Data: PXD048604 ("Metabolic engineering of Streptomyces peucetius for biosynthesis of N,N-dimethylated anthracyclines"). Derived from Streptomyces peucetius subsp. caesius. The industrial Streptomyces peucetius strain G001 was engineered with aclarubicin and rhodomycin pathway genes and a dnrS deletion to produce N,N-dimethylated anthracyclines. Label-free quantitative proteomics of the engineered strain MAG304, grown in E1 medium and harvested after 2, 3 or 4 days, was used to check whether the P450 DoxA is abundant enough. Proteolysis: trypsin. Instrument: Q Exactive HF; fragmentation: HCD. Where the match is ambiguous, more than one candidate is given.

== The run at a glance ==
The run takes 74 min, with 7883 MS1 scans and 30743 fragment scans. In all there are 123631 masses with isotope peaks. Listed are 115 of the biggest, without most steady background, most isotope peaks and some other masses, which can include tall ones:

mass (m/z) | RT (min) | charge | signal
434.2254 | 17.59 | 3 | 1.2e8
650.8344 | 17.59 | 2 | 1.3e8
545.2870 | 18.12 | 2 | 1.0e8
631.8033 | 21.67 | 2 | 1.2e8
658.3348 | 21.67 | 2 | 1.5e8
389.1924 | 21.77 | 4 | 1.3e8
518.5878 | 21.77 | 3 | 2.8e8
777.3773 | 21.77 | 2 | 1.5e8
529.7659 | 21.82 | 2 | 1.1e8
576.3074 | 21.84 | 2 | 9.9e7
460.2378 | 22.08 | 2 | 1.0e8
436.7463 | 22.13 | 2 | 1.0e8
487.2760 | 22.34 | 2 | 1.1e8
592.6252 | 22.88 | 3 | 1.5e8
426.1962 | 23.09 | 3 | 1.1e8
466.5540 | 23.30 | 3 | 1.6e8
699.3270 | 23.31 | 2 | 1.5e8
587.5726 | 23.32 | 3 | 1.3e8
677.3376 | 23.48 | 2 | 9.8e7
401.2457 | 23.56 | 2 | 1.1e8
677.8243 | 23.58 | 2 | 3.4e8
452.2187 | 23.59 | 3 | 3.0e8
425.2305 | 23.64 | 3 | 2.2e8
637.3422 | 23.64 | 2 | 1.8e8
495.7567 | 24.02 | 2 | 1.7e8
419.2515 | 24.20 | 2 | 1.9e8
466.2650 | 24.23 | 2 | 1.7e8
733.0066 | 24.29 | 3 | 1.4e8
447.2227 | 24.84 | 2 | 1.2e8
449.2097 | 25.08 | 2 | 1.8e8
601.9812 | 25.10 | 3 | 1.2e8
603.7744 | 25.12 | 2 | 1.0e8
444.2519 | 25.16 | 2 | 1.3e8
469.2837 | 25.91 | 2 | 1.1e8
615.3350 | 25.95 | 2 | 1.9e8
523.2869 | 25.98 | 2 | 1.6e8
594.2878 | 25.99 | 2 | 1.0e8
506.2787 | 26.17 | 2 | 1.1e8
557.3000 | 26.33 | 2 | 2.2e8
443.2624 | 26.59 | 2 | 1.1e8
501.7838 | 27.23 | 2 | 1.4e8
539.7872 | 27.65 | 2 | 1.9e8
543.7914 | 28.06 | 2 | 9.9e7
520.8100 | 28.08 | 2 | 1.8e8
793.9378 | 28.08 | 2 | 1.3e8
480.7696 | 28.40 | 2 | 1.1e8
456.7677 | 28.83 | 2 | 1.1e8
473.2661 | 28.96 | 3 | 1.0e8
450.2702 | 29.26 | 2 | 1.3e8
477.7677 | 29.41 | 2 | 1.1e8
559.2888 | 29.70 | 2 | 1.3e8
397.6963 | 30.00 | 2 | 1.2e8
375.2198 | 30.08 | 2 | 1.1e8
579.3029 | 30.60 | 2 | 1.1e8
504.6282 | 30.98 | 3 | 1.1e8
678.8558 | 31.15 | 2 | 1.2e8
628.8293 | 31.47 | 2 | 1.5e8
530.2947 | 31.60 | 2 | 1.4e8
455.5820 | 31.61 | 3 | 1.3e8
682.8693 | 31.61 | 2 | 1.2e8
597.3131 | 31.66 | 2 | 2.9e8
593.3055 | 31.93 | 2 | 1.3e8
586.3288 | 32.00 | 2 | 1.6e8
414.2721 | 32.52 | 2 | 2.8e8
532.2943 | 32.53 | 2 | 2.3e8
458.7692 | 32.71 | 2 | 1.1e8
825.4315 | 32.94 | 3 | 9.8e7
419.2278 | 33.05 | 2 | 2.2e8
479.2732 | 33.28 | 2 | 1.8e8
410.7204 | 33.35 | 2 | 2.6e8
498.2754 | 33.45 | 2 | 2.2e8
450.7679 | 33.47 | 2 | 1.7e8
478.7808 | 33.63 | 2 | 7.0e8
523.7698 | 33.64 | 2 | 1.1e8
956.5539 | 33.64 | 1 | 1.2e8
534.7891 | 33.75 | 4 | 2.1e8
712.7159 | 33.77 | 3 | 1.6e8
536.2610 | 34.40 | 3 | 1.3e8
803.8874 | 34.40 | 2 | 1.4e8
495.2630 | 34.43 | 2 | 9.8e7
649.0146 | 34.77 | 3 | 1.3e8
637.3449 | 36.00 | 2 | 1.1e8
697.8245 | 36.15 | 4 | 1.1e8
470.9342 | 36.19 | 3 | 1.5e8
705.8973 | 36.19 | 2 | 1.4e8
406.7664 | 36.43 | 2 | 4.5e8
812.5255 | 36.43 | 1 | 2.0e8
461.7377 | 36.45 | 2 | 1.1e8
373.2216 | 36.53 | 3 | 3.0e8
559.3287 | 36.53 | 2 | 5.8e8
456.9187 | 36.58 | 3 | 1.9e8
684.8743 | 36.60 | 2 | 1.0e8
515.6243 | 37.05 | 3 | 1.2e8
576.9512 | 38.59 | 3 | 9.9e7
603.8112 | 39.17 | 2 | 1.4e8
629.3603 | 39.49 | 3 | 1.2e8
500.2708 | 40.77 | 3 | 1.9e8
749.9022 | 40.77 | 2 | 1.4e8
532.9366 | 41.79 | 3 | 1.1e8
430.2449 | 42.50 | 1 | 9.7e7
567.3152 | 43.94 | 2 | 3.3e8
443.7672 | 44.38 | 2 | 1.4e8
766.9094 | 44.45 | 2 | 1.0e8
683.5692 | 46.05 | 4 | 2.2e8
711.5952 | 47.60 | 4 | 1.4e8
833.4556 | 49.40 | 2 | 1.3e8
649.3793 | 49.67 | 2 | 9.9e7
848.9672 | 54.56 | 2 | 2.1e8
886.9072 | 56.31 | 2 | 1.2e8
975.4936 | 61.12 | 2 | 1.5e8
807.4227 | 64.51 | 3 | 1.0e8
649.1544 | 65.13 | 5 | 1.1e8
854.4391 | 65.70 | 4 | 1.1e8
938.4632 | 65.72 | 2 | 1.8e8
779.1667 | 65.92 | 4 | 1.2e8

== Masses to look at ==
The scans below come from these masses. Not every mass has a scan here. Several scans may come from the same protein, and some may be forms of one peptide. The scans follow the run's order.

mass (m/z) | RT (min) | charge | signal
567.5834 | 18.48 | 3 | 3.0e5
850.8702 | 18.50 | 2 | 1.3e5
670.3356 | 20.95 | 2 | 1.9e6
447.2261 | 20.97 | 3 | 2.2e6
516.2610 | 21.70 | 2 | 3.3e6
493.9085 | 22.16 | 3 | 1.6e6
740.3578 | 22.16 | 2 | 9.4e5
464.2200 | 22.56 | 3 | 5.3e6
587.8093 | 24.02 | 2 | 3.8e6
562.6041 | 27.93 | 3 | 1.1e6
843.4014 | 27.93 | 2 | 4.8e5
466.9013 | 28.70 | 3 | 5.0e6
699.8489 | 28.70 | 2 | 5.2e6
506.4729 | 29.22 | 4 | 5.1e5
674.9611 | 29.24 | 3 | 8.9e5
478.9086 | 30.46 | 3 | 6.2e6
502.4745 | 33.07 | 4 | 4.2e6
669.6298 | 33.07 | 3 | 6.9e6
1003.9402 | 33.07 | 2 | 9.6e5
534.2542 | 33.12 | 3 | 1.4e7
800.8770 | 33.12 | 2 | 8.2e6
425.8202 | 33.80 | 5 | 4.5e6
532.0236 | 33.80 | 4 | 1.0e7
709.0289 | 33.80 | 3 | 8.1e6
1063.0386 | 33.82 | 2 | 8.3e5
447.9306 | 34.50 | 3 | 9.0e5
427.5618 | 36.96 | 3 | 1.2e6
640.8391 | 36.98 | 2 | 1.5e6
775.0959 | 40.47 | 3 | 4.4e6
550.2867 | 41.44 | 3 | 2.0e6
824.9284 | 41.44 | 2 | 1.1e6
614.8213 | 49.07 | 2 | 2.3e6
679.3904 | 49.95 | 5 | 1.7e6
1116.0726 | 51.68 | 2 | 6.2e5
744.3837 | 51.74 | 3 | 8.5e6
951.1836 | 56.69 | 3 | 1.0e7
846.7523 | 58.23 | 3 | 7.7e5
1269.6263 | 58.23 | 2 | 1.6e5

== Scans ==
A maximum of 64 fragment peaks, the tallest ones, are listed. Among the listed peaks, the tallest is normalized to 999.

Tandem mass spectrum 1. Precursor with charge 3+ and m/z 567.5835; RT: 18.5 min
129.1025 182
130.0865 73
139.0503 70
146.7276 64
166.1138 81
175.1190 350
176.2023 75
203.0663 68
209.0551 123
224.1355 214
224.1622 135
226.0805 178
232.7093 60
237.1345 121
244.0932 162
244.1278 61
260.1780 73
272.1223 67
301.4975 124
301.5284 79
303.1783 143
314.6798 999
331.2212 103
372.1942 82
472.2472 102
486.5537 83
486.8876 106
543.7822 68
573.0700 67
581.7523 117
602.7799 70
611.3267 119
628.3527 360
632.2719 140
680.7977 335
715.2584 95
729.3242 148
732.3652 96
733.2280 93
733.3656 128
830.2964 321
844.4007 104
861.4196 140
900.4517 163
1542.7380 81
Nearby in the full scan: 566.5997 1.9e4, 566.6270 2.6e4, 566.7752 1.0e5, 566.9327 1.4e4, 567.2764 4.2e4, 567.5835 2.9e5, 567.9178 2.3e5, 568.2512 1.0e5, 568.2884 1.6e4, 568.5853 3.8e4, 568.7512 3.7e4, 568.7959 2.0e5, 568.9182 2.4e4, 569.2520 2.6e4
Peptide call: ENPPTGSC[Carbamidomethyl]DDPAERR - 99%
Fragment annotation: 166.1138: y2++ | 175.1190: y1 | 226.0805: b2-H2O | 244.0932: b2 | 314.6798: y5++ | 331.2212: y2 | 372.1942: y6++ | 486.5537: y13+++ | 486.8876: y13+++ isotope | 581.7523: y10++ | 611.3267: y5-NH3 | 628.3527: y5 | 632.2719: y11++ | 680.7977: y12++ | 729.3242: y13++

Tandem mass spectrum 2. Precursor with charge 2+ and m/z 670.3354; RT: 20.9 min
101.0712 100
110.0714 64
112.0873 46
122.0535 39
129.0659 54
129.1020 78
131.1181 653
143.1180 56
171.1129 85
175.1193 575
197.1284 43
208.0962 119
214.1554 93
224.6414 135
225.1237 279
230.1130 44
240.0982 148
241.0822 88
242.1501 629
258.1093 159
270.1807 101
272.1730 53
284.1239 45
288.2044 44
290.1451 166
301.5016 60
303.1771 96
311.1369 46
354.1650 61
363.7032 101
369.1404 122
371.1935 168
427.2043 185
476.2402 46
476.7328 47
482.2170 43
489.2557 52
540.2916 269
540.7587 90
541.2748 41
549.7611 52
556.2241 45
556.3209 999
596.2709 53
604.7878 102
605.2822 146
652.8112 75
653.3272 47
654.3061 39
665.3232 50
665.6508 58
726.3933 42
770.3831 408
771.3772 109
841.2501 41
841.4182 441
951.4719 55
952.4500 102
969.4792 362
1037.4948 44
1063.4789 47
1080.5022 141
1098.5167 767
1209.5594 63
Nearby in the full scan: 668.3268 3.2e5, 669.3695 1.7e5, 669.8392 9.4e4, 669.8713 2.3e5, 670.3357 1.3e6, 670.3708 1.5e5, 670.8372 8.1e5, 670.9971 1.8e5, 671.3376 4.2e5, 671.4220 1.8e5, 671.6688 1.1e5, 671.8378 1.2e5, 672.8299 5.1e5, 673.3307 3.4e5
Peptide call: LQEQATELHDR - 99%
Fragment annotation: 101.0712: immonium Q | 110.0714: immonium H | 112.0873: immonium R-NH3 | 175.1193: y1 | 214.1554: a2 | 225.1237: b2-NH3 | 230.1130: int QE-CO | 240.0982: int QE-H2O | 242.1501: b2 | 258.1093: int QE | 290.1451: y2 | 354.1650: b3-NH3 | 371.1935: b3 | 427.2043: y3 | 476.2402: y8-H2O++ | 476.7328: y8-NH3++ | 482.2170: b4-NH3 | 540.2916: y4 | 540.7587: y9-H2O++ | 549.7611: y9++ | 604.7878: y10-H2O++ | 605.2822: y10-NH3++ | 653.3272: b6-H2O | 654.3061: b6-NH3 | 770.3831: y6 | 841.4182: y7 | 951.4719: y8-H2O | 952.4500: y8-NH3 | 969.4792: y8 | 1080.5022: y9-H2O | 1098.5167: y9 | 1209.5594: y10-NH3

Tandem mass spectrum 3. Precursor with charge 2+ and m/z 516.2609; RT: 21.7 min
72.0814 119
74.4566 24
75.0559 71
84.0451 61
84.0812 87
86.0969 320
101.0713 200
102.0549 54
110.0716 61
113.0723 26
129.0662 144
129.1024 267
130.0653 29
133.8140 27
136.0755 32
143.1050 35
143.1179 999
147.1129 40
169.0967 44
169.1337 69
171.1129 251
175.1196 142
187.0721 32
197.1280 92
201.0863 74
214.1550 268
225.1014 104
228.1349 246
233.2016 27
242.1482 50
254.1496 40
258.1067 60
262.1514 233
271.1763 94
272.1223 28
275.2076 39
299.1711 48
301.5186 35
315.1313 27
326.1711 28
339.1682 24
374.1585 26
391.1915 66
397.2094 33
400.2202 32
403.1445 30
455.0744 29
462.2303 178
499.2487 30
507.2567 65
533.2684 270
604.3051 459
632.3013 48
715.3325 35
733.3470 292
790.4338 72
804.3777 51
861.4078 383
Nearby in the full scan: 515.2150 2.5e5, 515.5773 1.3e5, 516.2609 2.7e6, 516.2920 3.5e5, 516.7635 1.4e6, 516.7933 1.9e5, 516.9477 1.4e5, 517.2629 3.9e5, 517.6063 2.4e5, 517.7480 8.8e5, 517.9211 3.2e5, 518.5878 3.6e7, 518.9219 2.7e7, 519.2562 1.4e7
Peptide call: GIGAEAAAESR - 99%
Fragment annotation: 84.0451: immonium E-H2O | 86.0969: immonium L/I | 101.0713: int GA-CO | 102.0549: immonium E | 129.0662: int GA | 143.1179: a2 | 171.1129: b2 | 175.1196: y1 | 201.0863: int AE | 228.1349: b3 | 242.1482: int IGA | 258.1067: int GAE | 262.1514: y2 | 271.1763: a4 | 272.1223: int AEA | 299.1711: b4 | 391.1915: y3 | 462.2303: y4 | 499.2487: b6 | 507.2567: p-H2O++ | 533.2684: y5 | 604.3051: y6 | 715.3325: y7-H2O | 733.3470: y7 | 804.3777: y8 | 861.4078: y9

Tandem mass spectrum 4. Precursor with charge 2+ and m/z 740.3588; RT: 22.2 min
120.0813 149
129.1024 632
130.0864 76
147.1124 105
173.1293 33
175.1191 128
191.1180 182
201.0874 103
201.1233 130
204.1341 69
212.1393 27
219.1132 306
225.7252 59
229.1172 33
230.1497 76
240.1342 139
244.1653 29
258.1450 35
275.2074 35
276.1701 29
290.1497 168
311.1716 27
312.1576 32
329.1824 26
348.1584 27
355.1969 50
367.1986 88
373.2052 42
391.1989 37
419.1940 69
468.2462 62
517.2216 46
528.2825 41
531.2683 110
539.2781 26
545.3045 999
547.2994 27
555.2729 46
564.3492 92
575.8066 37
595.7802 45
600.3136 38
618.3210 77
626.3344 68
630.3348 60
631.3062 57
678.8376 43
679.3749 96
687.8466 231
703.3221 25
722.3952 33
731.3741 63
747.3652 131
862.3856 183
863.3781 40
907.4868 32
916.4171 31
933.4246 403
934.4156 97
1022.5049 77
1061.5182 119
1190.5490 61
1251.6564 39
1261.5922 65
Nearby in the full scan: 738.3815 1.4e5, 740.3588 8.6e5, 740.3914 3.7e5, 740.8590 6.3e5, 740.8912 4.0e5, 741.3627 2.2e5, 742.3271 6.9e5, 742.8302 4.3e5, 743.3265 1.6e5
Peptide call: AFAEKADSDPSSVR - 99%
Fragment annotation: 120.0813: immonium F | 175.1191: y1 | 191.1180: a2 | 201.0874: int AE | 219.1132: b2 | 230.1497: int EK-CO | 240.1342: int EK-H2O | 258.1450: int EK | 290.1497: b3 | 311.1716: int AEK-H2O | 329.1824: int AEK | 391.1989: a4 | 419.1940: b4 | 528.2825: y5-NH3 | 531.2683: y10++ | 545.3045: y5 | 595.7802: y11++ | 600.3136: b6-H2O | 618.3210: b6 | 631.3062: y12++ | 747.3652: y7 | 862.3856: y8 | 916.4171: y9-NH3 | 933.4246: y9 | 1061.5182: y10 | 1190.5490: y11 | 1261.5922: y12

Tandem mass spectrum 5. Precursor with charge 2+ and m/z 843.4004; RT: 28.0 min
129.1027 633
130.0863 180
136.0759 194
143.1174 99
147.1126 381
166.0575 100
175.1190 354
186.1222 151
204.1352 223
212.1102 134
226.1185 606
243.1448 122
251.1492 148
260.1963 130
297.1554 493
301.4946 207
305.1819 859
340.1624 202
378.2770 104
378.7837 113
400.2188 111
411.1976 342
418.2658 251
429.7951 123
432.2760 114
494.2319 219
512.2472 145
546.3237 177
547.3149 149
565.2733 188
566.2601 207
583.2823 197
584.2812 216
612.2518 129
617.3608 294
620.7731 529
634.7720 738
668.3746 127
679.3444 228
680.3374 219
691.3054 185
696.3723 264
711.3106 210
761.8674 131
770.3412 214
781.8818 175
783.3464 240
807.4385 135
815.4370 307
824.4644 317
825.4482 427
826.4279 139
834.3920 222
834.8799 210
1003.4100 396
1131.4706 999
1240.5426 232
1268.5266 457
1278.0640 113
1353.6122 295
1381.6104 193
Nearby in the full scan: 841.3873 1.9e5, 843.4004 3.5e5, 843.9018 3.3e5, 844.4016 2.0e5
Peptide call: YFRDEYEQHITGK - 99%
Fragment annotation: 129.1027: y1-H2O | 130.0863: y1-NH3 | 136.0759: immonium Y | 147.1126: y1 | 186.1222: y2-H2O | 204.1352: y2 | 305.1819: y3 | 418.2658: y4 | 634.7720: b9++ | 691.3054: b10++ | 711.3106: b5 | 761.8674: y12++ | 770.3412: b12++ | 834.3920: p-H2O++ | 834.8799: p-NH3++ | 1003.4100: b7 | 1131.4706: b8 | 1240.5426: a9 | 1268.5266: b9 | 1353.6122: a10 | 1381.6104: b10

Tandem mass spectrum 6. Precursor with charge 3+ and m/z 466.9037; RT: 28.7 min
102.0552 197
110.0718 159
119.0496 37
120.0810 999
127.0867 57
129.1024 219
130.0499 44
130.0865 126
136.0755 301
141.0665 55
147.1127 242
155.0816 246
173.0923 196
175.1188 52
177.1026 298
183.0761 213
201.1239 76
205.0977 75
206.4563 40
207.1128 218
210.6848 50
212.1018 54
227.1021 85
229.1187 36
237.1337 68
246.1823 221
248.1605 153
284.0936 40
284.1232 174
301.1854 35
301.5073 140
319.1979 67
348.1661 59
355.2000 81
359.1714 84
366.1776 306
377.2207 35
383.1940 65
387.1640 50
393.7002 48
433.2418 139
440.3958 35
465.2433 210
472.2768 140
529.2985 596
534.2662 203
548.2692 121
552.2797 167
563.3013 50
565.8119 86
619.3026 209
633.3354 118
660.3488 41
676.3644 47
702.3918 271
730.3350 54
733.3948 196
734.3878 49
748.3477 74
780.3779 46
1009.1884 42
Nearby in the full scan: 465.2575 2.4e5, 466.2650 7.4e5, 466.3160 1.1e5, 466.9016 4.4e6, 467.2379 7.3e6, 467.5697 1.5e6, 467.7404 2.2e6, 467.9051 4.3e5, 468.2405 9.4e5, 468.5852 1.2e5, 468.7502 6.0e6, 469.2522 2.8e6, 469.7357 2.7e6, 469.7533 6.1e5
Peptide call: DLHVSVEADNATK - 99%
Fragment annotation: 102.0552: immonium E | 110.0718: immonium H | 129.1024: y1-H2O | 130.0865: y1-NH3 | 147.1127: y1 | 201.1239: a2 | 229.1187: b2 | 248.1605: y2 | 301.1854: y3-H2O | 319.1979: y3 | 348.1661: b3-H2O | 366.1776: b3 | 433.2418: y4 | 465.2433: b4 | 534.2662: b5-H2O | 548.2692: y5 | 552.2797: b5 | 619.3026: y6 | 633.3354: b6-H2O | 730.3350: y7-H2O | 748.3477: y7

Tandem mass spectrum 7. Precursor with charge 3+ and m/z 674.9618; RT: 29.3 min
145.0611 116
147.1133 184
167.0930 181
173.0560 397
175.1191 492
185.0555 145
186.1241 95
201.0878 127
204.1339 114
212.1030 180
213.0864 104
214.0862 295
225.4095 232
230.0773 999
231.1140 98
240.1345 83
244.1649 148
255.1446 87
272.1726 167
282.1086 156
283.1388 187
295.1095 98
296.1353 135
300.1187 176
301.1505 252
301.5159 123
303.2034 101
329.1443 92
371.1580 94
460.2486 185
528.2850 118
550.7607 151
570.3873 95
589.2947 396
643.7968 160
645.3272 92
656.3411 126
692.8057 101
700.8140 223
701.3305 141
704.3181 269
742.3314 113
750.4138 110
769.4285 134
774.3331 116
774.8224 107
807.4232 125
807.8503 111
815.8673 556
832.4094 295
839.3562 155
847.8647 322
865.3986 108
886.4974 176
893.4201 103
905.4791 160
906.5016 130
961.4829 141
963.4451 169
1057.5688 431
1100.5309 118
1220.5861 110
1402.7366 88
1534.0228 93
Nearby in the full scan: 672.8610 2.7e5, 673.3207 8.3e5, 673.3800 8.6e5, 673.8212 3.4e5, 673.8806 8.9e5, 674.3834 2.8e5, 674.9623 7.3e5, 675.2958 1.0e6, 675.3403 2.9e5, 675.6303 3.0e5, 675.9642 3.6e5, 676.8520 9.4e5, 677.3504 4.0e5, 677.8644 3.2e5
Peptide call: DGGVFM[Oxidation]NADHMKDQ[Deamidated]STPR - 99%
Fragment annotation: 145.0611: a2 | 173.0560: b2 | 175.1191: y1 | 230.0773: b3 | 255.1446: y2-NH3 | 272.1726: y2 | 295.1095: int FM[Oxidation] | 301.1505: a4 | 329.1443: b4 | 460.2486: y4 | 550.7607: y9++ | 589.2947: y5 | 643.7968: y11++ | 700.8140: y12++ | 704.3181: y6 | 742.3314: y13-CH4SO++ | 774.3331: y13++ | 815.8673: y14-CH4SO++ | 832.4094: y7 | 839.3562: y14-NH3++ | 847.8647: y14++ | 963.4451: y8 | 1100.5309: y9

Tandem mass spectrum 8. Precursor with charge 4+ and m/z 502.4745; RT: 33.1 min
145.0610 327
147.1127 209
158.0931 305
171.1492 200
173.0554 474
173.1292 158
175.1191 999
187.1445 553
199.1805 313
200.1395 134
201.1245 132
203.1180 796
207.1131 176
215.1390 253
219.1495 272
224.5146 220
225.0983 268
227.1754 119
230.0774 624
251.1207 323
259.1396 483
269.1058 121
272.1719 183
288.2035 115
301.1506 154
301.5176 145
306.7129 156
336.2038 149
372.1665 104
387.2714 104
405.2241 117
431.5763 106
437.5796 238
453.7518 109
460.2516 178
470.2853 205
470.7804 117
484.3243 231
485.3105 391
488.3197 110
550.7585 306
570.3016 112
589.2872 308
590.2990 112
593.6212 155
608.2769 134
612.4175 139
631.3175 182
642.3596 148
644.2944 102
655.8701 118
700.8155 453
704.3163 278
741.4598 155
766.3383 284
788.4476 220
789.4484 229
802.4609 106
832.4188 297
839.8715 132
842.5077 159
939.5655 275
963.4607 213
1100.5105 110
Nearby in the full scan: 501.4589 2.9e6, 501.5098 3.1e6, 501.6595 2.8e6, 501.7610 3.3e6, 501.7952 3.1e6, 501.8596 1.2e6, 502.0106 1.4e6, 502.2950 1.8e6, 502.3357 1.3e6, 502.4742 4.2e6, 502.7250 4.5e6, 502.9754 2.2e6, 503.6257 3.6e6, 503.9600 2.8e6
Compared with scan 7, the neutral mass is about 15.99 Da lighter. Recurring here: that scan's y4, y5, y6, y7, y8, y9, y9++ and y12++. Shifted by that mass, divided by the ion's charge: scan 7's y13++ to 766.3383, y14++ to 839.8715.
Peptide call: DGGVFMNADHMKDQ[Deamidated]STPR - 95%
Fragment annotation: 145.0610: a2 | 158.0931: y1-NH3 | 173.0554: b2 | 175.1191: y1 | 230.0774: b3 | 272.1719: y2 | 460.2516: y4 | 550.7585: y9++ | 589.2872: y5 | 608.2769: y10++ | 700.8155: y12++ | 704.3163: y6 | 766.3383: y13++ | 832.4188: y7 | 839.8715: y14++ | 963.4607: y8 | 1100.5105: y9

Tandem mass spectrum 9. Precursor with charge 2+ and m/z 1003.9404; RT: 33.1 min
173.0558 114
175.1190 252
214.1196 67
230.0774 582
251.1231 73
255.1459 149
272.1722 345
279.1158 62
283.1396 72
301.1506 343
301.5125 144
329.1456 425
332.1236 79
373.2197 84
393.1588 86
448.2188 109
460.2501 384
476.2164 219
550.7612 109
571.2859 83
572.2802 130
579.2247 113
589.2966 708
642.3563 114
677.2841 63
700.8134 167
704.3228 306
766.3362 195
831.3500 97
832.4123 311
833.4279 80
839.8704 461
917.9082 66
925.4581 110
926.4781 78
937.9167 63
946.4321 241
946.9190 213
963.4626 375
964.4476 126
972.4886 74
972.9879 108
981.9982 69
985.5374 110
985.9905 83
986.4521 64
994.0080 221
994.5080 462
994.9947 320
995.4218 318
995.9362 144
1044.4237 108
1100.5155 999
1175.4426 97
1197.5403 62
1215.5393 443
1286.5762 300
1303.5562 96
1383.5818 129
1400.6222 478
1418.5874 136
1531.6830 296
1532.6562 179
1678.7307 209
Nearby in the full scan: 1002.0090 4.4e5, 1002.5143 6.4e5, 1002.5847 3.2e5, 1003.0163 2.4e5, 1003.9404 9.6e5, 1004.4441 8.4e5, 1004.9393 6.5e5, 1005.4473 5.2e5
The same neutral mass as scan 8, at another charge and at about the same time. The peaks in common include that scan's y6, y7, y8, y9, y9++, y12++, y13++ and y14++.
Peptide call: DGGVFMNADHMKDQ[Deamidated]STPR - 99%
Fragment annotation: 173.0558: b2 | 175.1190: y1 | 214.1196: int GGV | 230.0774: b3 | 251.1231: int FM-CO | 255.1459: y2-NH3 | 272.1722: y2 | 279.1158: int FM | 301.1506: a4 | 329.1456: b4 | 373.2197: y3 | 393.1588: int FMN | 448.2188: a5 | 460.2501: y4 | 476.2164: b5 | 550.7612: y9++ | 571.2859: y5-H2O | 579.2247: b11-H2O++ | 589.2966: y5 | 700.8134: y12++ | 704.3228: y6 | 766.3362: y13++ | 831.3500: y14-NH3++ | 832.4123: y7 | 839.8704: y14++ | 917.9082: y16++ | 937.9167: y17-NH3++ | 946.4321: y17++ | 963.4626: y8 | 995.4218: p-NH3++ | 1044.4237: b10 | 1100.5155: y9 | 1197.5403: y10-H2O | 1215.5393: y10 | 1286.5762: y11 | 1303.5562: b12 | 1383.5818: y12-NH3 | 1400.6222: y12 | 1418.5874: b13 | 1531.6830: y13 | 1678.7307: y14

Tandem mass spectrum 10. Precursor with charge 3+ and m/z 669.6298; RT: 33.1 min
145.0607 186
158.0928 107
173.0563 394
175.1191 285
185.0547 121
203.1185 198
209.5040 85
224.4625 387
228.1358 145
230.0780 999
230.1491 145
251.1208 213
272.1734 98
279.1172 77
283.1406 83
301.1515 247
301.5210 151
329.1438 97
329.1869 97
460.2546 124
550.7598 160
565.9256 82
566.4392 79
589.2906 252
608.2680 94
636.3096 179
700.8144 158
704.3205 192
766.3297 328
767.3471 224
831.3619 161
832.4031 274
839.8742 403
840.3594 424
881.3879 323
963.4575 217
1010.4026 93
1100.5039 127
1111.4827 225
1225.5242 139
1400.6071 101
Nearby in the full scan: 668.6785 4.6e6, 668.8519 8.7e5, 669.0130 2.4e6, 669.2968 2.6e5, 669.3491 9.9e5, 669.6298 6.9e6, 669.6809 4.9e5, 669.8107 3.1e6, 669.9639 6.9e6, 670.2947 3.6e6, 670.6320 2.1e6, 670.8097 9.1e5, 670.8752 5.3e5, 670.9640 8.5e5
Same neutral mass as scan 8, at another charge and at about the same time. The peaks in common include that scan's y7, y8, y9, y9++, y10++, y12++, y13++ and y14++.
Peptide call: DGGVFMNADHMKDQ[Deamidated]STPR - 98%
Fragment annotation: 145.0607: a2 | 158.0928: y1-NH3 | 173.0563: b2 | 175.1191: y1 | 230.0780: b3 | 251.1208: int FM-CO | 272.1734: y2 | 279.1172: int FM | 301.1515: a4 | 329.1438: b4 | 460.2546: y4 | 550.7598: y9++ | 589.2906: y5 | 608.2680: y10++ | 700.8144: y12++ | 704.3205: y6 | 766.3297: y13++ | 831.3619: y14-NH3++ | 832.4031: y7 | 839.8742: y14++ | 963.4575: y8 | 1100.5039: y9 | 1400.6071: y12

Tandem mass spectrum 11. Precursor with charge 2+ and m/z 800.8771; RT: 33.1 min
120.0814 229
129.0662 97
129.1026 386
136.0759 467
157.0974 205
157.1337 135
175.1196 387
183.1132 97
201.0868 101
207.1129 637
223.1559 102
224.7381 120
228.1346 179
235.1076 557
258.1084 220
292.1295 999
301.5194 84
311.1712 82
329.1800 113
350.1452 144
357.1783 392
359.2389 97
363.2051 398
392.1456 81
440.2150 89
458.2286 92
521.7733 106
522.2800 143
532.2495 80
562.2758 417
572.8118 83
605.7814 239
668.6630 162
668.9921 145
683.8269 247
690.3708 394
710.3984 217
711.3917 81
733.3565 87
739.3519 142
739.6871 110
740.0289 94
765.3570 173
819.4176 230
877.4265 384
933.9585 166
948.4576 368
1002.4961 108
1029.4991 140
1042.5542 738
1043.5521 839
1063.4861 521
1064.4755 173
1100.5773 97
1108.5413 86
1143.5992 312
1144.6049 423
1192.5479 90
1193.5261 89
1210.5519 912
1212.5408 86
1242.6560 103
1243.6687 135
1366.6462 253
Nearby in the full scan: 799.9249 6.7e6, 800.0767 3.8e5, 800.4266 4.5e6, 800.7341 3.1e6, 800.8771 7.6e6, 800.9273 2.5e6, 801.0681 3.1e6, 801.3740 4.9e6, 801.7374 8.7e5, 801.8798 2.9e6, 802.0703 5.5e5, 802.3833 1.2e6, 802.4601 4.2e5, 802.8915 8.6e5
Peptide call: AYGVFDEEKGC[Carbamidomethyl]AVR - 99%
Fragment annotation: 120.0814: immonium F | 136.0759: immonium Y | 175.1196: y1 | 207.1129: a2 | 235.1076: b2 | 292.1295: b3 | 392.1456: int FDE | 532.2495: y9++ | 562.2758: y5 | 605.7814: y10++ | 683.8269: y12++ | 690.3708: y6 | 765.3570: y13++ | 819.4176: y7 | 948.4576: y8 | 1063.4861: y9 | 1192.5479: y10-H2O | 1193.5261: y10-NH3 | 1210.5519: y10 | 1366.6462: y12
Likely co-fragmented peptide: VGAEVTPEEAKELAR (2+, m/z 799.93): 157.0974: b2 | 228.1346: b3 | 357.1783: b4 | 359.2389: y3 | 1042.5542: y9 | 1143.5992: y10

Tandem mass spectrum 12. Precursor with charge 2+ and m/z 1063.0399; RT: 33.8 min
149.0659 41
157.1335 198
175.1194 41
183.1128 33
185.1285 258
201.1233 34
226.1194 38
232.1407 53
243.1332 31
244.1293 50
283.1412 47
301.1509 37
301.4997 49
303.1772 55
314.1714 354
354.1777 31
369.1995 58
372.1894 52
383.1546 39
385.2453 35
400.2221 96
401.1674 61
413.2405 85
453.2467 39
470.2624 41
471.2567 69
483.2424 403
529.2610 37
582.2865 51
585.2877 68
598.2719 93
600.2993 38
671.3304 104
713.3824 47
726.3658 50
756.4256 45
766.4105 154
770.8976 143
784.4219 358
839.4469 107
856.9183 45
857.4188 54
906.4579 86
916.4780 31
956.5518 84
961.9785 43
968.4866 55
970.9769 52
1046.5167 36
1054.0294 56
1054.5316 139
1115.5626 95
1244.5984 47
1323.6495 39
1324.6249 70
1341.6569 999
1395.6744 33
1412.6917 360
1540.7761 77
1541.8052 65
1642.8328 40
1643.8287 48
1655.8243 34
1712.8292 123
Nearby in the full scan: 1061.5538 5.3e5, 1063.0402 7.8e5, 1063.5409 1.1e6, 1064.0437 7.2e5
Peptide call: AIEVGDKAPEFELKDNHGR - 99%
Fragment annotation: 157.1335: a2 | 175.1194: y1 | 185.1285: b2 | 232.1407: y2 | 243.1332: int IE | 244.1293: int DK | 301.1509: int GDK | 314.1714: b3 | 369.1995: y3 | 372.1894: int GDKA | 385.2453: a4 | 400.2221: int VGDK | 401.1674: int EVGD | 413.2405: b4 | 470.2624: b5 | 471.2567: int LKDN | 483.2424: y4 | 585.2877: b6 | 598.2719: y5 | 671.3304: y11++ | 713.3824: b7 | 726.3658: y6 | 756.4256: a8 | 766.4105: b8-H2O | 770.8976: y13++ | 784.4219: b8 | 839.4469: y7 | 856.9183: y15++ | 857.4188: y15++ isotope | 906.4579: y16++ | 961.9785: y17-H2O++ | 968.4866: y8 | 970.9769: y17++ | 1054.0294: p-H2O++ | 1054.5316: p-NH3++ | 1115.5626: y9 | 1244.5984: y10 | 1323.6495: y11-H2O | 1324.6249: y11-NH3 | 1341.6569: y11 | 1395.6744: y12-NH3 | 1412.6917: y12 | 1540.7761: y13 | 1642.8328: b15 | 1643.8287: b15 isotope | 1655.8243: y14 | 1712.8292: y15

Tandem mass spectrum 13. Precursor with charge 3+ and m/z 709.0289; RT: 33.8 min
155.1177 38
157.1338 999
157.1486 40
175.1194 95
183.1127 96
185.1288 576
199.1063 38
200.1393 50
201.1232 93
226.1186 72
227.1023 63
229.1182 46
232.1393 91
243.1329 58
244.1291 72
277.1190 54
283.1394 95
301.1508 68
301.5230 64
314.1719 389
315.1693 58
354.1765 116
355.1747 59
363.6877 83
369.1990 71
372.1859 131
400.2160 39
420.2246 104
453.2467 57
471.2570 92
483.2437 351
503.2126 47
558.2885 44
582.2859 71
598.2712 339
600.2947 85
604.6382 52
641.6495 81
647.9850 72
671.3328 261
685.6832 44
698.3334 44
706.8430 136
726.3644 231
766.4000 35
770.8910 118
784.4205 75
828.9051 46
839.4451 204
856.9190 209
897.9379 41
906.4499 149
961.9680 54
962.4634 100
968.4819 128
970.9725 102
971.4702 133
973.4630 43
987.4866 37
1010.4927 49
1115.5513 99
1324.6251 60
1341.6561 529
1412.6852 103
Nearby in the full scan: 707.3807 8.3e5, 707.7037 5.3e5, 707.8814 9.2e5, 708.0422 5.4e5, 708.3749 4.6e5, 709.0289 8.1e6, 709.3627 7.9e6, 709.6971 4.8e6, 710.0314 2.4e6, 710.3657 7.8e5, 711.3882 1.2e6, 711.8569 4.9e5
Same neutral mass as scan 12, in a different charge state and at about the same time. Shared peaks include that scan's y9, y11, y11++, y12, y13++, y15++, y16++ and y17++.
Peptide call: AIEVGDKAPEFELKDNHGR - 99%
Fragment annotation: 157.1338: a2 | 175.1194: y1 | 185.1288: b2 | 199.1063: int PE-CO | 200.1393: int KA | 201.1232: int EV-CO | 227.1023: int PE | 229.1182: int EV | 232.1393: y2 | 243.1329: int IE | 244.1291: int DK | 277.1190: int EF | 301.1508: int GDK | 314.1719: b3 | 355.1747: y6-NH3++ | 363.6877: y6++ | 369.1990: y3 | 372.1859: int GDKA | 400.2160: int VGDK | 420.2246: y7++ | 471.2570: int LKDN | 483.2437: y4 | 503.2126: int PEFE | 558.2885: y9++ | 598.2712: y5 | 604.6382: y16+++ | 671.3328: y11++ | 698.3334: y12-NH3++ | 706.8430: y12++ | 726.3644: y6 | 766.4000: b8-H2O | 770.8910: y13++ | 784.4205: b8 | 839.4451: y7 | 856.9190: y15++ | 897.9379: y16-NH3++ | 906.4499: y16++ | 961.9680: y17-H2O++ | 962.4634: y17-NH3++ | 968.4819: y8 | 970.9725: y17++ | 971.4702: y17++ isotope | 1115.5513: y9 | 1324.6251: y11-NH3 | 1341.6561: y11 | 1412.6852: y12

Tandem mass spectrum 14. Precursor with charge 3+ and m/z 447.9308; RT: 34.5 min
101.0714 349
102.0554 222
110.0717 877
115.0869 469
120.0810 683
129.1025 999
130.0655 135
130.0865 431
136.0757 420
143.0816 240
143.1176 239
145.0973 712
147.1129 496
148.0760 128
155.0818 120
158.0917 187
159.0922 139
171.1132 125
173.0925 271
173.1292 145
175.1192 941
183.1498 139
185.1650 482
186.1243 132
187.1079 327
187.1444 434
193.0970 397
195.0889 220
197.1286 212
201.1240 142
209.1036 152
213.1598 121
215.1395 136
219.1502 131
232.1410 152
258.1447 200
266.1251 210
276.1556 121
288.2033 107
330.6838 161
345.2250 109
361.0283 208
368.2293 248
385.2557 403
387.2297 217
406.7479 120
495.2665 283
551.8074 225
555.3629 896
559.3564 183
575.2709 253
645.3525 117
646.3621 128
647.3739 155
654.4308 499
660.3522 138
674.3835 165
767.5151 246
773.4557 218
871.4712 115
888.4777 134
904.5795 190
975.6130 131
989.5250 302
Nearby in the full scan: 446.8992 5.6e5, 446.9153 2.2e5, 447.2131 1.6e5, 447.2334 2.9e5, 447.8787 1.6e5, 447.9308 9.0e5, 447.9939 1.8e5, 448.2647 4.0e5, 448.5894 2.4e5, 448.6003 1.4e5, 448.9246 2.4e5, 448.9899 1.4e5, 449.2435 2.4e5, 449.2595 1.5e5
Peptide call: TAGHAHLVGLPIR - 99%
Fragment annotation: 110.0717: immonium H | 145.0973: a2 | 155.0818: b2-H2O | 158.0917: y1-NH3 | 173.0925: b2 | 175.1192: y1 | 266.1251: int AGH | 288.2033: y2 | 368.2293: y3-NH3 | 385.2557: y3 | 555.3629: y5 | 575.2709: b6 | 654.4308: y6 | 767.5151: y7 | 904.5795: y8 | 975.6130: y9

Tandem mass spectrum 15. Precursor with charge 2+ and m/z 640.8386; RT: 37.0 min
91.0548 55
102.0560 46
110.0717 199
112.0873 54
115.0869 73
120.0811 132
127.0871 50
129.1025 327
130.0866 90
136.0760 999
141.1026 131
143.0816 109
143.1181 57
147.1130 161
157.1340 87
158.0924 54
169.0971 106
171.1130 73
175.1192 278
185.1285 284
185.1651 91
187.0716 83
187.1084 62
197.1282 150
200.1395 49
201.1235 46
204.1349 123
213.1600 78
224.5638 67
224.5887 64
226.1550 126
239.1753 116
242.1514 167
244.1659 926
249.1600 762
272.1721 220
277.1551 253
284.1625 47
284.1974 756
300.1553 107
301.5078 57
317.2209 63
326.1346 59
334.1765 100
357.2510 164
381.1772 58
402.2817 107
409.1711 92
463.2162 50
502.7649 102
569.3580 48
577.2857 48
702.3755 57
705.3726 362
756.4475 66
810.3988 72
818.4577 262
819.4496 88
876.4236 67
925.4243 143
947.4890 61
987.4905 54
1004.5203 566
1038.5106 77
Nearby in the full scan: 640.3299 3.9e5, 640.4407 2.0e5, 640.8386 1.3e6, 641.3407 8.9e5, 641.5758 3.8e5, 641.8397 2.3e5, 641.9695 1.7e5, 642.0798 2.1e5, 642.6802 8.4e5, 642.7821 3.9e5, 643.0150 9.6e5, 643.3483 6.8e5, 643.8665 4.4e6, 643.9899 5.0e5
Peptide call: YLGELGMDRVK - 99%
Fragment annotation: 102.0560: immonium E | 112.0873: immonium R-NH3 | 129.1025: y1-H2O | 130.0866: y1-NH3 | 136.0760: immonium Y | 147.1130: y1 | 249.1600: a2 | 277.1551: b2 | 300.1553: int LGE | 334.1765: b3 | 402.2817: y3 | 463.2162: b4 | 502.7649: y9++ | 705.3726: y6 | 818.4577: y7 | 987.4905: y9-NH3 | 1004.5203: y9

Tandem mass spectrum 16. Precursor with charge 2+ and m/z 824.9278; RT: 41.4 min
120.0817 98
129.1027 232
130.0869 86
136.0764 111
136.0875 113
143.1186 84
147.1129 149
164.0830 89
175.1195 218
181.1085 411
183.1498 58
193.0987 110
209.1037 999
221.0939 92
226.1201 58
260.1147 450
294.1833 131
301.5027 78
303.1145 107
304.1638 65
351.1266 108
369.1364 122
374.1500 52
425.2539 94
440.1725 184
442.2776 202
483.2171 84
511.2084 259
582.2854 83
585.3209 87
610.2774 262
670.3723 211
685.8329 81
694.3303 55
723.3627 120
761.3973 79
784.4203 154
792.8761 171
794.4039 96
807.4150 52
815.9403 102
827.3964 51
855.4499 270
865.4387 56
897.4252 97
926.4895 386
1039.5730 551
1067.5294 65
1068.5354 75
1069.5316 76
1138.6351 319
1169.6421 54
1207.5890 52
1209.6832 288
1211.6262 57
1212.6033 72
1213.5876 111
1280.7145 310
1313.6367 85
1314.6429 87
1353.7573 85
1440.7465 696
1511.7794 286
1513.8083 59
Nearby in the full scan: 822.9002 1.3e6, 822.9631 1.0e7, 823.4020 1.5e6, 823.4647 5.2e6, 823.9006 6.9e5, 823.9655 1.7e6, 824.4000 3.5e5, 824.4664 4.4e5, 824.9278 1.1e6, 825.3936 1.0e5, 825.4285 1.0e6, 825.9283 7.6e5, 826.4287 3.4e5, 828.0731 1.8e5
Peptide call: HAC[Carbamidomethyl]AAVLAANPMPLGR - 99%
Fragment annotation: 175.1195: y1 | 181.1085: a2 | 209.1037: b2 | 303.1145: int AC[Carbamidomethyl]A | 351.1266: b3-H2O | 369.1364: b3 | 374.1500: int AC[Carbamidomethyl]AA | 425.2539: y4-NH3 | 440.1725: b4 | 442.2776: y4 | 483.2171: a5 | 511.2084: b5 | 582.2854: a6 | 610.2774: b6 | 670.3723: y6 | 723.3627: b7 | 784.4203: y7 | 794.4039: b8 | 855.4499: y8 | 865.4387: b9 | 926.4895: y9 | 1039.5730: y10 | 1138.6351: y11 | 1209.6832: y12 | 1280.7145: y13 | 1440.7465: y14 | 1511.7794: y15

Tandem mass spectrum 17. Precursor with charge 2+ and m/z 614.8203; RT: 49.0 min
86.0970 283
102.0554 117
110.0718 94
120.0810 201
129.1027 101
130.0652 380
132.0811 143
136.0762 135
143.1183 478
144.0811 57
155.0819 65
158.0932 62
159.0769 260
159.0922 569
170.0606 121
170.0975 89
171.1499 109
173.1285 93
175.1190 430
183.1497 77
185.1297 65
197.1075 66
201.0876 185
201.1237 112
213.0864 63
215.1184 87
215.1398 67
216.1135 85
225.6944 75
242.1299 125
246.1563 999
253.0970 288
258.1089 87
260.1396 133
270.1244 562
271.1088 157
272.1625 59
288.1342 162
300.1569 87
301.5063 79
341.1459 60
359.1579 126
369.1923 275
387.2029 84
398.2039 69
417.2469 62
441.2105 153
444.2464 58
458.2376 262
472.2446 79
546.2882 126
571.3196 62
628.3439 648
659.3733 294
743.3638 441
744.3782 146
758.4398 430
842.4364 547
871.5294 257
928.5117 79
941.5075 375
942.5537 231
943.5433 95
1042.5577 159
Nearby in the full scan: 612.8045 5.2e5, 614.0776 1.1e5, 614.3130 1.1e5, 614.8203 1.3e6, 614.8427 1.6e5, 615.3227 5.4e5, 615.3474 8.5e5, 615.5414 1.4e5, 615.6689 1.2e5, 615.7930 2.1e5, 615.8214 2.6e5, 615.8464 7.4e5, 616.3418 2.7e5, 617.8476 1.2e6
Peptide call: WTVVN[Deamidated]GLPDAR - 99%
Fragment annotation: 86.0970: immonium L/I | 158.0932: y1-NH3 | 159.0922: immonium W | 173.1285: int TV-CO | 175.1190: y1 | 201.1237: int TV | 213.0864: int PD | 246.1563: y2 | 260.1396: a2 | 270.1244: b2-H2O | 288.1342: b2 | 369.1923: b3-H2O | 387.2029: b3 | 441.2105: y4-NH3 | 458.2376: y4 | 571.3196: y5 | 628.3439: y6 | 743.3638: y7 | 842.4364: y8 | 941.5075: y9 | 1042.5577: y10

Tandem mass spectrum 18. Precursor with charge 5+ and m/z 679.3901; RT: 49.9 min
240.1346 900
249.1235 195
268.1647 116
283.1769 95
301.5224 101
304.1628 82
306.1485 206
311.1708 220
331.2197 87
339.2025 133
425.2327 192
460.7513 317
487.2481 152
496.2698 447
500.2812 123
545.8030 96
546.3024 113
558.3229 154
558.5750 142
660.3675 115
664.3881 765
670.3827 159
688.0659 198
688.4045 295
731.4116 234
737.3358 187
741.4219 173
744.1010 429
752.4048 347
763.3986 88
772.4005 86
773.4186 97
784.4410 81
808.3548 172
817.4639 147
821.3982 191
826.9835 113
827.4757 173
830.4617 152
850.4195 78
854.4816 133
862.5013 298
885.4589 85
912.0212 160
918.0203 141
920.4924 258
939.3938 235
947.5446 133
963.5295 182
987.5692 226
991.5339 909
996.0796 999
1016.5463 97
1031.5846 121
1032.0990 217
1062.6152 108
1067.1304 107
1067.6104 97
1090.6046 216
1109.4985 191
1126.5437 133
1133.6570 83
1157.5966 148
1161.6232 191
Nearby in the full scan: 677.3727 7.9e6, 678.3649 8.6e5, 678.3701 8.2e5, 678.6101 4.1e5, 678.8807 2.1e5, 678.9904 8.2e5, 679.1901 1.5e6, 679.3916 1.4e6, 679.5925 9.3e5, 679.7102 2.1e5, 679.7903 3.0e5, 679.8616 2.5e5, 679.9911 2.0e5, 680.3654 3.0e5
Peptide call: AVQRPEAPAAVAPAAPAVATVTAQAERVPLRGVR with an M+2 precursor - 90%
Fragment annotation: 240.1346: int APA | 268.1647: int VAP | 311.1708: int APAA | 339.2025: int PAAV | 425.2327: b8++ | 460.7513: b9++ | 496.2698: b10++ | 545.8030: b11++ | 546.3024: b11++ isotope | 664.3881: y19+++ | 688.0659: y20+++ | 688.4045: y20+++ isotope | 744.1010: y22+++ | 752.4048: b7 | 826.9835: y15++ | 862.5013: y16++ | 912.0212: y17++ | 920.4924: b9 | 947.5446: y18++ | 987.5692: y19-NH3++ | 991.5339: b10 | 996.0796: y19++ | 1031.5846: y20++ | 1067.1304: y21++ | 1090.6046: b11 | 1161.6232: b12

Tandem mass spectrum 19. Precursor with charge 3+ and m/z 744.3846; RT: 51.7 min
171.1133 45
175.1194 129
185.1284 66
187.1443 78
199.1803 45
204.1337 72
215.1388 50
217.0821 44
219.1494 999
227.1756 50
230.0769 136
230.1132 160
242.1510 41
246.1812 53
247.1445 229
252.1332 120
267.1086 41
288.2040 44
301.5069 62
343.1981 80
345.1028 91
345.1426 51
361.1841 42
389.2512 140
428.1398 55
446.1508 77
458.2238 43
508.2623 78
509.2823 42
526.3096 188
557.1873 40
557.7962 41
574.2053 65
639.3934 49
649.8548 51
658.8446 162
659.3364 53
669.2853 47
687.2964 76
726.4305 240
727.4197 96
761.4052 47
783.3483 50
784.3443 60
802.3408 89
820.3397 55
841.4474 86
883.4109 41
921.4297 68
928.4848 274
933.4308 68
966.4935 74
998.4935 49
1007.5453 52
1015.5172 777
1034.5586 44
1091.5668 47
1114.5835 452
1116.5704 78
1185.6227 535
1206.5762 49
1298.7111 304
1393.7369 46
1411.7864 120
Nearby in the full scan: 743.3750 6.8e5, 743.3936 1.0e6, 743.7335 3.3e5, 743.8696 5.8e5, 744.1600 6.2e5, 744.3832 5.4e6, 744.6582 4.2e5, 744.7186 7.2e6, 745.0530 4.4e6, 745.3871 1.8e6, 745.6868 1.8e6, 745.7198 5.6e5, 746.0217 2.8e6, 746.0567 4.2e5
Peptide call: FVNDDTQLLAVSSDSIHTLR - 99%
Fragment annotation: 171.1133: int AV | 175.1194: y1 | 185.1284: int LA | 187.1443: int TL-CO | 199.1803: int LL-CO | 215.1388: int TL | 217.0821: int DT | 219.1494: a2 | 227.1756: int LL | 230.0769: int ND | 230.1132: int TQ | 242.1510: int QL | 247.1445: b2 | 288.2040: y2 | 343.1981: int TQL | 345.1028: int NDD | 345.1426: int DTQ | 361.1841: b3 | 389.2512: y3 | 446.1508: int NDDT | 458.2238: int DTQL | 508.2623: y9++ | 509.2823: y4-NH3 | 526.3096: y4 | 557.7962: y10++ | 639.3934: y5 | 649.8548: y12++ | 726.4305: y6 | 802.3408: b7-H2O | 820.3397: b7 | 841.4474: y7 | 928.4848: y8 | 933.4308: b8 | 998.4935: y9-NH3 | 1015.5172: y9 | 1114.5835: y10 | 1185.6227: y11 | 1298.7111: y12 | 1411.7864: y13

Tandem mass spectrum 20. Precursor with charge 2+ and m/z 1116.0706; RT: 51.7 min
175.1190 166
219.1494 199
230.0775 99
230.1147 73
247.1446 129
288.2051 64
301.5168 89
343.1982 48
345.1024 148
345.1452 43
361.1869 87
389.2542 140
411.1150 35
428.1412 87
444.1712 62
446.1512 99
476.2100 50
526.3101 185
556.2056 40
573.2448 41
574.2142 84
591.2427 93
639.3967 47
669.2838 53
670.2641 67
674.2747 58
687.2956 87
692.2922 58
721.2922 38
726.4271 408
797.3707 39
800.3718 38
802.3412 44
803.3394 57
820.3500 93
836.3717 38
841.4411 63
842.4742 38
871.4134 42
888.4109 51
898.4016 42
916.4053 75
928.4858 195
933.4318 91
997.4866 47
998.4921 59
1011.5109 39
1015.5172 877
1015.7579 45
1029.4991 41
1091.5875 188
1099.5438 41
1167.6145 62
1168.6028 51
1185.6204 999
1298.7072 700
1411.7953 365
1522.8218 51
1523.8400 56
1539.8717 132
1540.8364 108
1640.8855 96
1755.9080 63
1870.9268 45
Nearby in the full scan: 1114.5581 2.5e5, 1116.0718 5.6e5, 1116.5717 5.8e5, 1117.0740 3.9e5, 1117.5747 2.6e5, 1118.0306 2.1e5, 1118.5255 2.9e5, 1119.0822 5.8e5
The same neutral mass as scan 19, at another charge and at about the same time. Recurring here: scan 19's y5, y6, y7, y8, y9, y11, y12 and y13.
Peptide call: FVNDDTQLLAVSSDSIHTLR - 99%
Fragment annotation: 175.1190: y1 | 219.1494: a2 | 230.0775: int ND | 230.1147: int TQ | 247.1446: b2 | 288.2051: y2 | 343.1982: int TQL | 345.1024: int NDD | 361.1869: b3 | 389.2542: y3 | 444.1712: int VNDD | 446.1512: int NDDT | 476.2100: b4 | 526.3101: y4 | 574.2142: b5-NH3 | 591.2427: b5 | 639.3967: y5 | 674.2747: b6-H2O | 692.2922: b6 | 726.4271: y6 | 802.3412: b7-H2O | 820.3500: b7 | 841.4411: y7 | 916.4053: b8-NH3 | 928.4858: y8 | 933.4318: b8 | 998.4921: y9-NH3 | 1015.5172: y9 | 1029.4991: b9-NH3 | 1099.5438: b10-H2O | 1167.6145: y11-H2O | 1168.6028: y11-NH3 | 1185.6204: y11 | 1298.7072: y12 | 1411.7953: y13 | 1522.8218: y14-NH3 | 1539.8717: y14 | 1640.8855: y15 | 1755.9080: y16 | 1870.9268: y17

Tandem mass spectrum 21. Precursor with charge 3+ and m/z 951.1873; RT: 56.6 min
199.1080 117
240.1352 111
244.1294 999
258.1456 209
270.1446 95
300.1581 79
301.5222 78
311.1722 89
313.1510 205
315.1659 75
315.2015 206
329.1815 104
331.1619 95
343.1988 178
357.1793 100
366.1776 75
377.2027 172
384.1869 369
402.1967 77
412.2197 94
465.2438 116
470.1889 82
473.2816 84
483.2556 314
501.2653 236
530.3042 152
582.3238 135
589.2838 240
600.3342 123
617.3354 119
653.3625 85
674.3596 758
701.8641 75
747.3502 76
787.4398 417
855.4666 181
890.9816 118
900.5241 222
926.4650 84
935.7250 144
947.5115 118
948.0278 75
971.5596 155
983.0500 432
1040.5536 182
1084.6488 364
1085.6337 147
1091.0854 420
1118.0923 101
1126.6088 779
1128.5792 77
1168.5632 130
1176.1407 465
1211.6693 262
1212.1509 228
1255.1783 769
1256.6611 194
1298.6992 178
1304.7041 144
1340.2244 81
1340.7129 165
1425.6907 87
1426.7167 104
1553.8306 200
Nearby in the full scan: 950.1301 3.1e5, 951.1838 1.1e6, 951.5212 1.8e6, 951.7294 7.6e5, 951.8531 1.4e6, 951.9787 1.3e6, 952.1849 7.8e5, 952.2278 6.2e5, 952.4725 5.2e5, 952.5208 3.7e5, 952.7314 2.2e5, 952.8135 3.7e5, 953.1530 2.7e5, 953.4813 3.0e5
Peptide call: none found

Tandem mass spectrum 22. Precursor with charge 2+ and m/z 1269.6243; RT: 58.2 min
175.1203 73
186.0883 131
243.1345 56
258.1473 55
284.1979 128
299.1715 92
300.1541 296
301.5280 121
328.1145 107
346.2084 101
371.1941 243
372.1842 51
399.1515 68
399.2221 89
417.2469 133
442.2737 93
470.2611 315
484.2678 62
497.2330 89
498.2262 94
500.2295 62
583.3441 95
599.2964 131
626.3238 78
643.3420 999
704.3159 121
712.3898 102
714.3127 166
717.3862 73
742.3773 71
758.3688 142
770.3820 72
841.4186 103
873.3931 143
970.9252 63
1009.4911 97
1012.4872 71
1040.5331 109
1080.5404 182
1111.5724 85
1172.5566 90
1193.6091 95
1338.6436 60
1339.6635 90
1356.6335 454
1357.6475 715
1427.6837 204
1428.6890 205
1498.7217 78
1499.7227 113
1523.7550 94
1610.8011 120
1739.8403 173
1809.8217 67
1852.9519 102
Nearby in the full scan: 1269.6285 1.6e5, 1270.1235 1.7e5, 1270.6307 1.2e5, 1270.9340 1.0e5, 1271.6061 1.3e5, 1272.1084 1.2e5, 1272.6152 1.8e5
Peptide call: ADIAVLEEQAAAPSLWDDPEAAQK - 99%
Fragment annotation: 243.1345: int LE | 258.1473: y2-NH3 | 284.1979: int IAV | 300.1541: b3 | 328.1145: int DDP | 346.2084: y3 | 371.1941: b4 | 399.2221: int DIAV | 417.2469: y4 | 470.2611: b5 | 497.2330: int PEAAQ | 583.3441: b6 | 626.3238: y6-NH3 | 643.3420: y6 | 712.3898: b7 | 714.3127: int PSLWDD | 758.3688: y7 | 841.4186: b8 | 873.3931: y8 | 1040.5331: b10 | 1111.5724: b11 | 1172.5566: y10 | 1338.6436: y12-H2O | 1356.6335: y12 | 1357.6475: y12 isotope | 1427.6837: y13 | 1428.6890: y13 isotope | 1498.7217: y14 | 1499.7227: y14 isotope | 1809.8217: y17-NH3

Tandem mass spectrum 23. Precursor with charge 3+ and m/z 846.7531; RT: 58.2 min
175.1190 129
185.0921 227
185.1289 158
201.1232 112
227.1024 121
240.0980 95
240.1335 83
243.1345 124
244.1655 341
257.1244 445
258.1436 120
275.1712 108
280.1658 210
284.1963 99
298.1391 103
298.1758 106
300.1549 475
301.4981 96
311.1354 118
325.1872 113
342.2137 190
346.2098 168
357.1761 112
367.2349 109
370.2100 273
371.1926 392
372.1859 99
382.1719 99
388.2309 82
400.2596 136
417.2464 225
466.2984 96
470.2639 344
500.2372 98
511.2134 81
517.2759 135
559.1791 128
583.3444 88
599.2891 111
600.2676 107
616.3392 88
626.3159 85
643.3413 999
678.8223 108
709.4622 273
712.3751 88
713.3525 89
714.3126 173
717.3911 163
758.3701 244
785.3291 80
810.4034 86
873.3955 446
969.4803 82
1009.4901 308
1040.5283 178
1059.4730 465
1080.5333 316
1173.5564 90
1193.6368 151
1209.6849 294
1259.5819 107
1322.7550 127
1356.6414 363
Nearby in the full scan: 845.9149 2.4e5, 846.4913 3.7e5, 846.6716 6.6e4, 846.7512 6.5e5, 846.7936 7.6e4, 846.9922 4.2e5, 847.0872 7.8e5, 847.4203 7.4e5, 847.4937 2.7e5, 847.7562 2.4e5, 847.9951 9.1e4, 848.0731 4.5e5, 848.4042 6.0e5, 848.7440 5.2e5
Same neutral mass as scan 22, in a different charge state and at about the same time. Shared peaks include scan 22's b7, b10, y3, y4, y6, y7, y8 and y12.
Peptide call: ADIAVLEEQAAAPSLWDDPEAAQK - 99%
Fragment annotation: 185.0921: int PS | 185.1289: int IA | 201.1232: int SL | 227.1024: int PE | 240.1335: int AAP | 243.1345: int LE | 258.1436: y2-NH3 | 275.1712: y2 | 280.1658: int PSL-H2O | 284.1963: int IAV | 298.1391: int PEA | 298.1758: int PSL | 300.1549: b3 | 346.2098: y3 | 371.1926: b4 | 417.2464: y4 | 470.2639: b5 | 500.2372: int LEEQ | 583.3444: b6 | 626.3159: y6-NH3 | 643.3413: y6 | 678.8223: y12++ | 712.3751: b7 | 714.3126: int PSLWDD | 758.3701: y7 | 873.3955: y8 | 969.4803: b9 | 1040.5283: b10 | 1059.4730: y9 | 1259.5819: y11 | 1356.6414: y12
Likely co-fragmented peptide: AANLLSENGLPIVGVPK (2+, m/z 846.49): 244.1655: y2 | 257.1244: b3 | 370.2100: b4 | 709.4622: y7 | 1209.6849: y12

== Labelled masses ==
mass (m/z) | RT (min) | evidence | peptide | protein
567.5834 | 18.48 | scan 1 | ENPPTGSC[Carbamidomethyl]DDPAERR | -
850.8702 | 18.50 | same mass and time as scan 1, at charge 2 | ENPPTGSC[Carbamidomethyl]DDPAERR | -
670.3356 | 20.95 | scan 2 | LQEQATELHDR | -
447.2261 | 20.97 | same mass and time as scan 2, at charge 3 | LQEQATELHDR | -
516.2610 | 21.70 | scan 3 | GIGAEAAAESR | -
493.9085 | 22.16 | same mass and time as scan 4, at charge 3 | AFAEKADSDPSSVR | -
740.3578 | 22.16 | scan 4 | AFAEKADSDPSSVR | -
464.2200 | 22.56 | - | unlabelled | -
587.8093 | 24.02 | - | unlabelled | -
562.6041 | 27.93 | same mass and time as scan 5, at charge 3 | YFRDEYEQHITGK | nuoF
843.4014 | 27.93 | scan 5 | YFRDEYEQHITGK | nuoF
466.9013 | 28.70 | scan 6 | DLHVSVEADNATK | -
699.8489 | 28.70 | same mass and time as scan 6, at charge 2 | DLHVSVEADNATK | -
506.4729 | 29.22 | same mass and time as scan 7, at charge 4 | DGGVFM[Oxidation]NADHMKDQ[Deamidated]STPR | -
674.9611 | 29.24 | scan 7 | DGGVFM[Oxidation]NADHMKDQ[Deamidated]STPR | -
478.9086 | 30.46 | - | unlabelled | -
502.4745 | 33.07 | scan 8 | DGGVFMNADHMKDQ[Deamidated]STPR | -
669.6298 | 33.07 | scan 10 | DGGVFMNADHMKDQ[Deamidated]STPR | -
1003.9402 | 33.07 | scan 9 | DGGVFMNADHMKDQ[Deamidated]STPR | -
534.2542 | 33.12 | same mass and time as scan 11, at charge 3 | AYGVFDEEKGC[Carbamidomethyl]AVR | Peroxiredoxin (A0ABY6I4K8)
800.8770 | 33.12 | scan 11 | AYGVFDEEKGC[Carbamidomethyl]AVR | Peroxiredoxin (A0ABY6I4K8)
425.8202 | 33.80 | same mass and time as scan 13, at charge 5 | AIEVGDKAPEFELKDNHGR | Peroxiredoxin (A0ABY6I4K8)
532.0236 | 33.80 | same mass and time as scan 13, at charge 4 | AIEVGDKAPEFELKDNHGR | Peroxiredoxin (A0ABY6I4K8)
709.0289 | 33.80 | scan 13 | AIEVGDKAPEFELKDNHGR | Peroxiredoxin (A0ABY6I4K8)
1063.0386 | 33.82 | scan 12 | AIEVGDKAPEFELKDNHGR | Peroxiredoxin (A0ABY6I4K8)
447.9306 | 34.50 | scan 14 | TAGHAHLVGLPIR | -
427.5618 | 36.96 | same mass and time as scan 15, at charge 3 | YLGELGMDRVK | -
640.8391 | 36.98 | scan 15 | YLGELGMDRVK | -
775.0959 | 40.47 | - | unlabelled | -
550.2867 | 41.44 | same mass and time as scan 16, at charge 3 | HAC[Carbamidomethyl]AAVLAANPMPLGR | -
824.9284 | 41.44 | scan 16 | HAC[Carbamidomethyl]AAVLAANPMPLGR | -
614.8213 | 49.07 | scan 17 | WTVVN[Deamidated]GLPDAR | Peroxiredoxin (A0ABY6I4K8)
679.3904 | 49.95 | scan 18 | AVQRPEAPAAVAPAAPAVATVTAQAERVPLRGVR with an M+2 precursor | -
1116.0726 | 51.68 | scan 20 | FVNDDTQLLAVSSDSIHTLR | Peroxiredoxin (A0ABY6I4K8)
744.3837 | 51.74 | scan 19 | FVNDDTQLLAVSSDSIHTLR | Peroxiredoxin (A0ABY6I4K8)
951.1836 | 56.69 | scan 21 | unlabelled | -
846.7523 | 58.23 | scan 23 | ADIAVLEEQAAAPSLWDDPEAAQK | -
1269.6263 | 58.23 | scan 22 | ADIAVLEEQAAAPSLWDDPEAAQK | -

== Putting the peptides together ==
- Scans 11, 12, 13, 17, 19 and 20: 4 peptides of Peroxiredoxin (OGH68_10705, A0ABY6I4K8). These scans cover residues 2-20, 60-79, 104-117 and 130-140 of its 152 residues.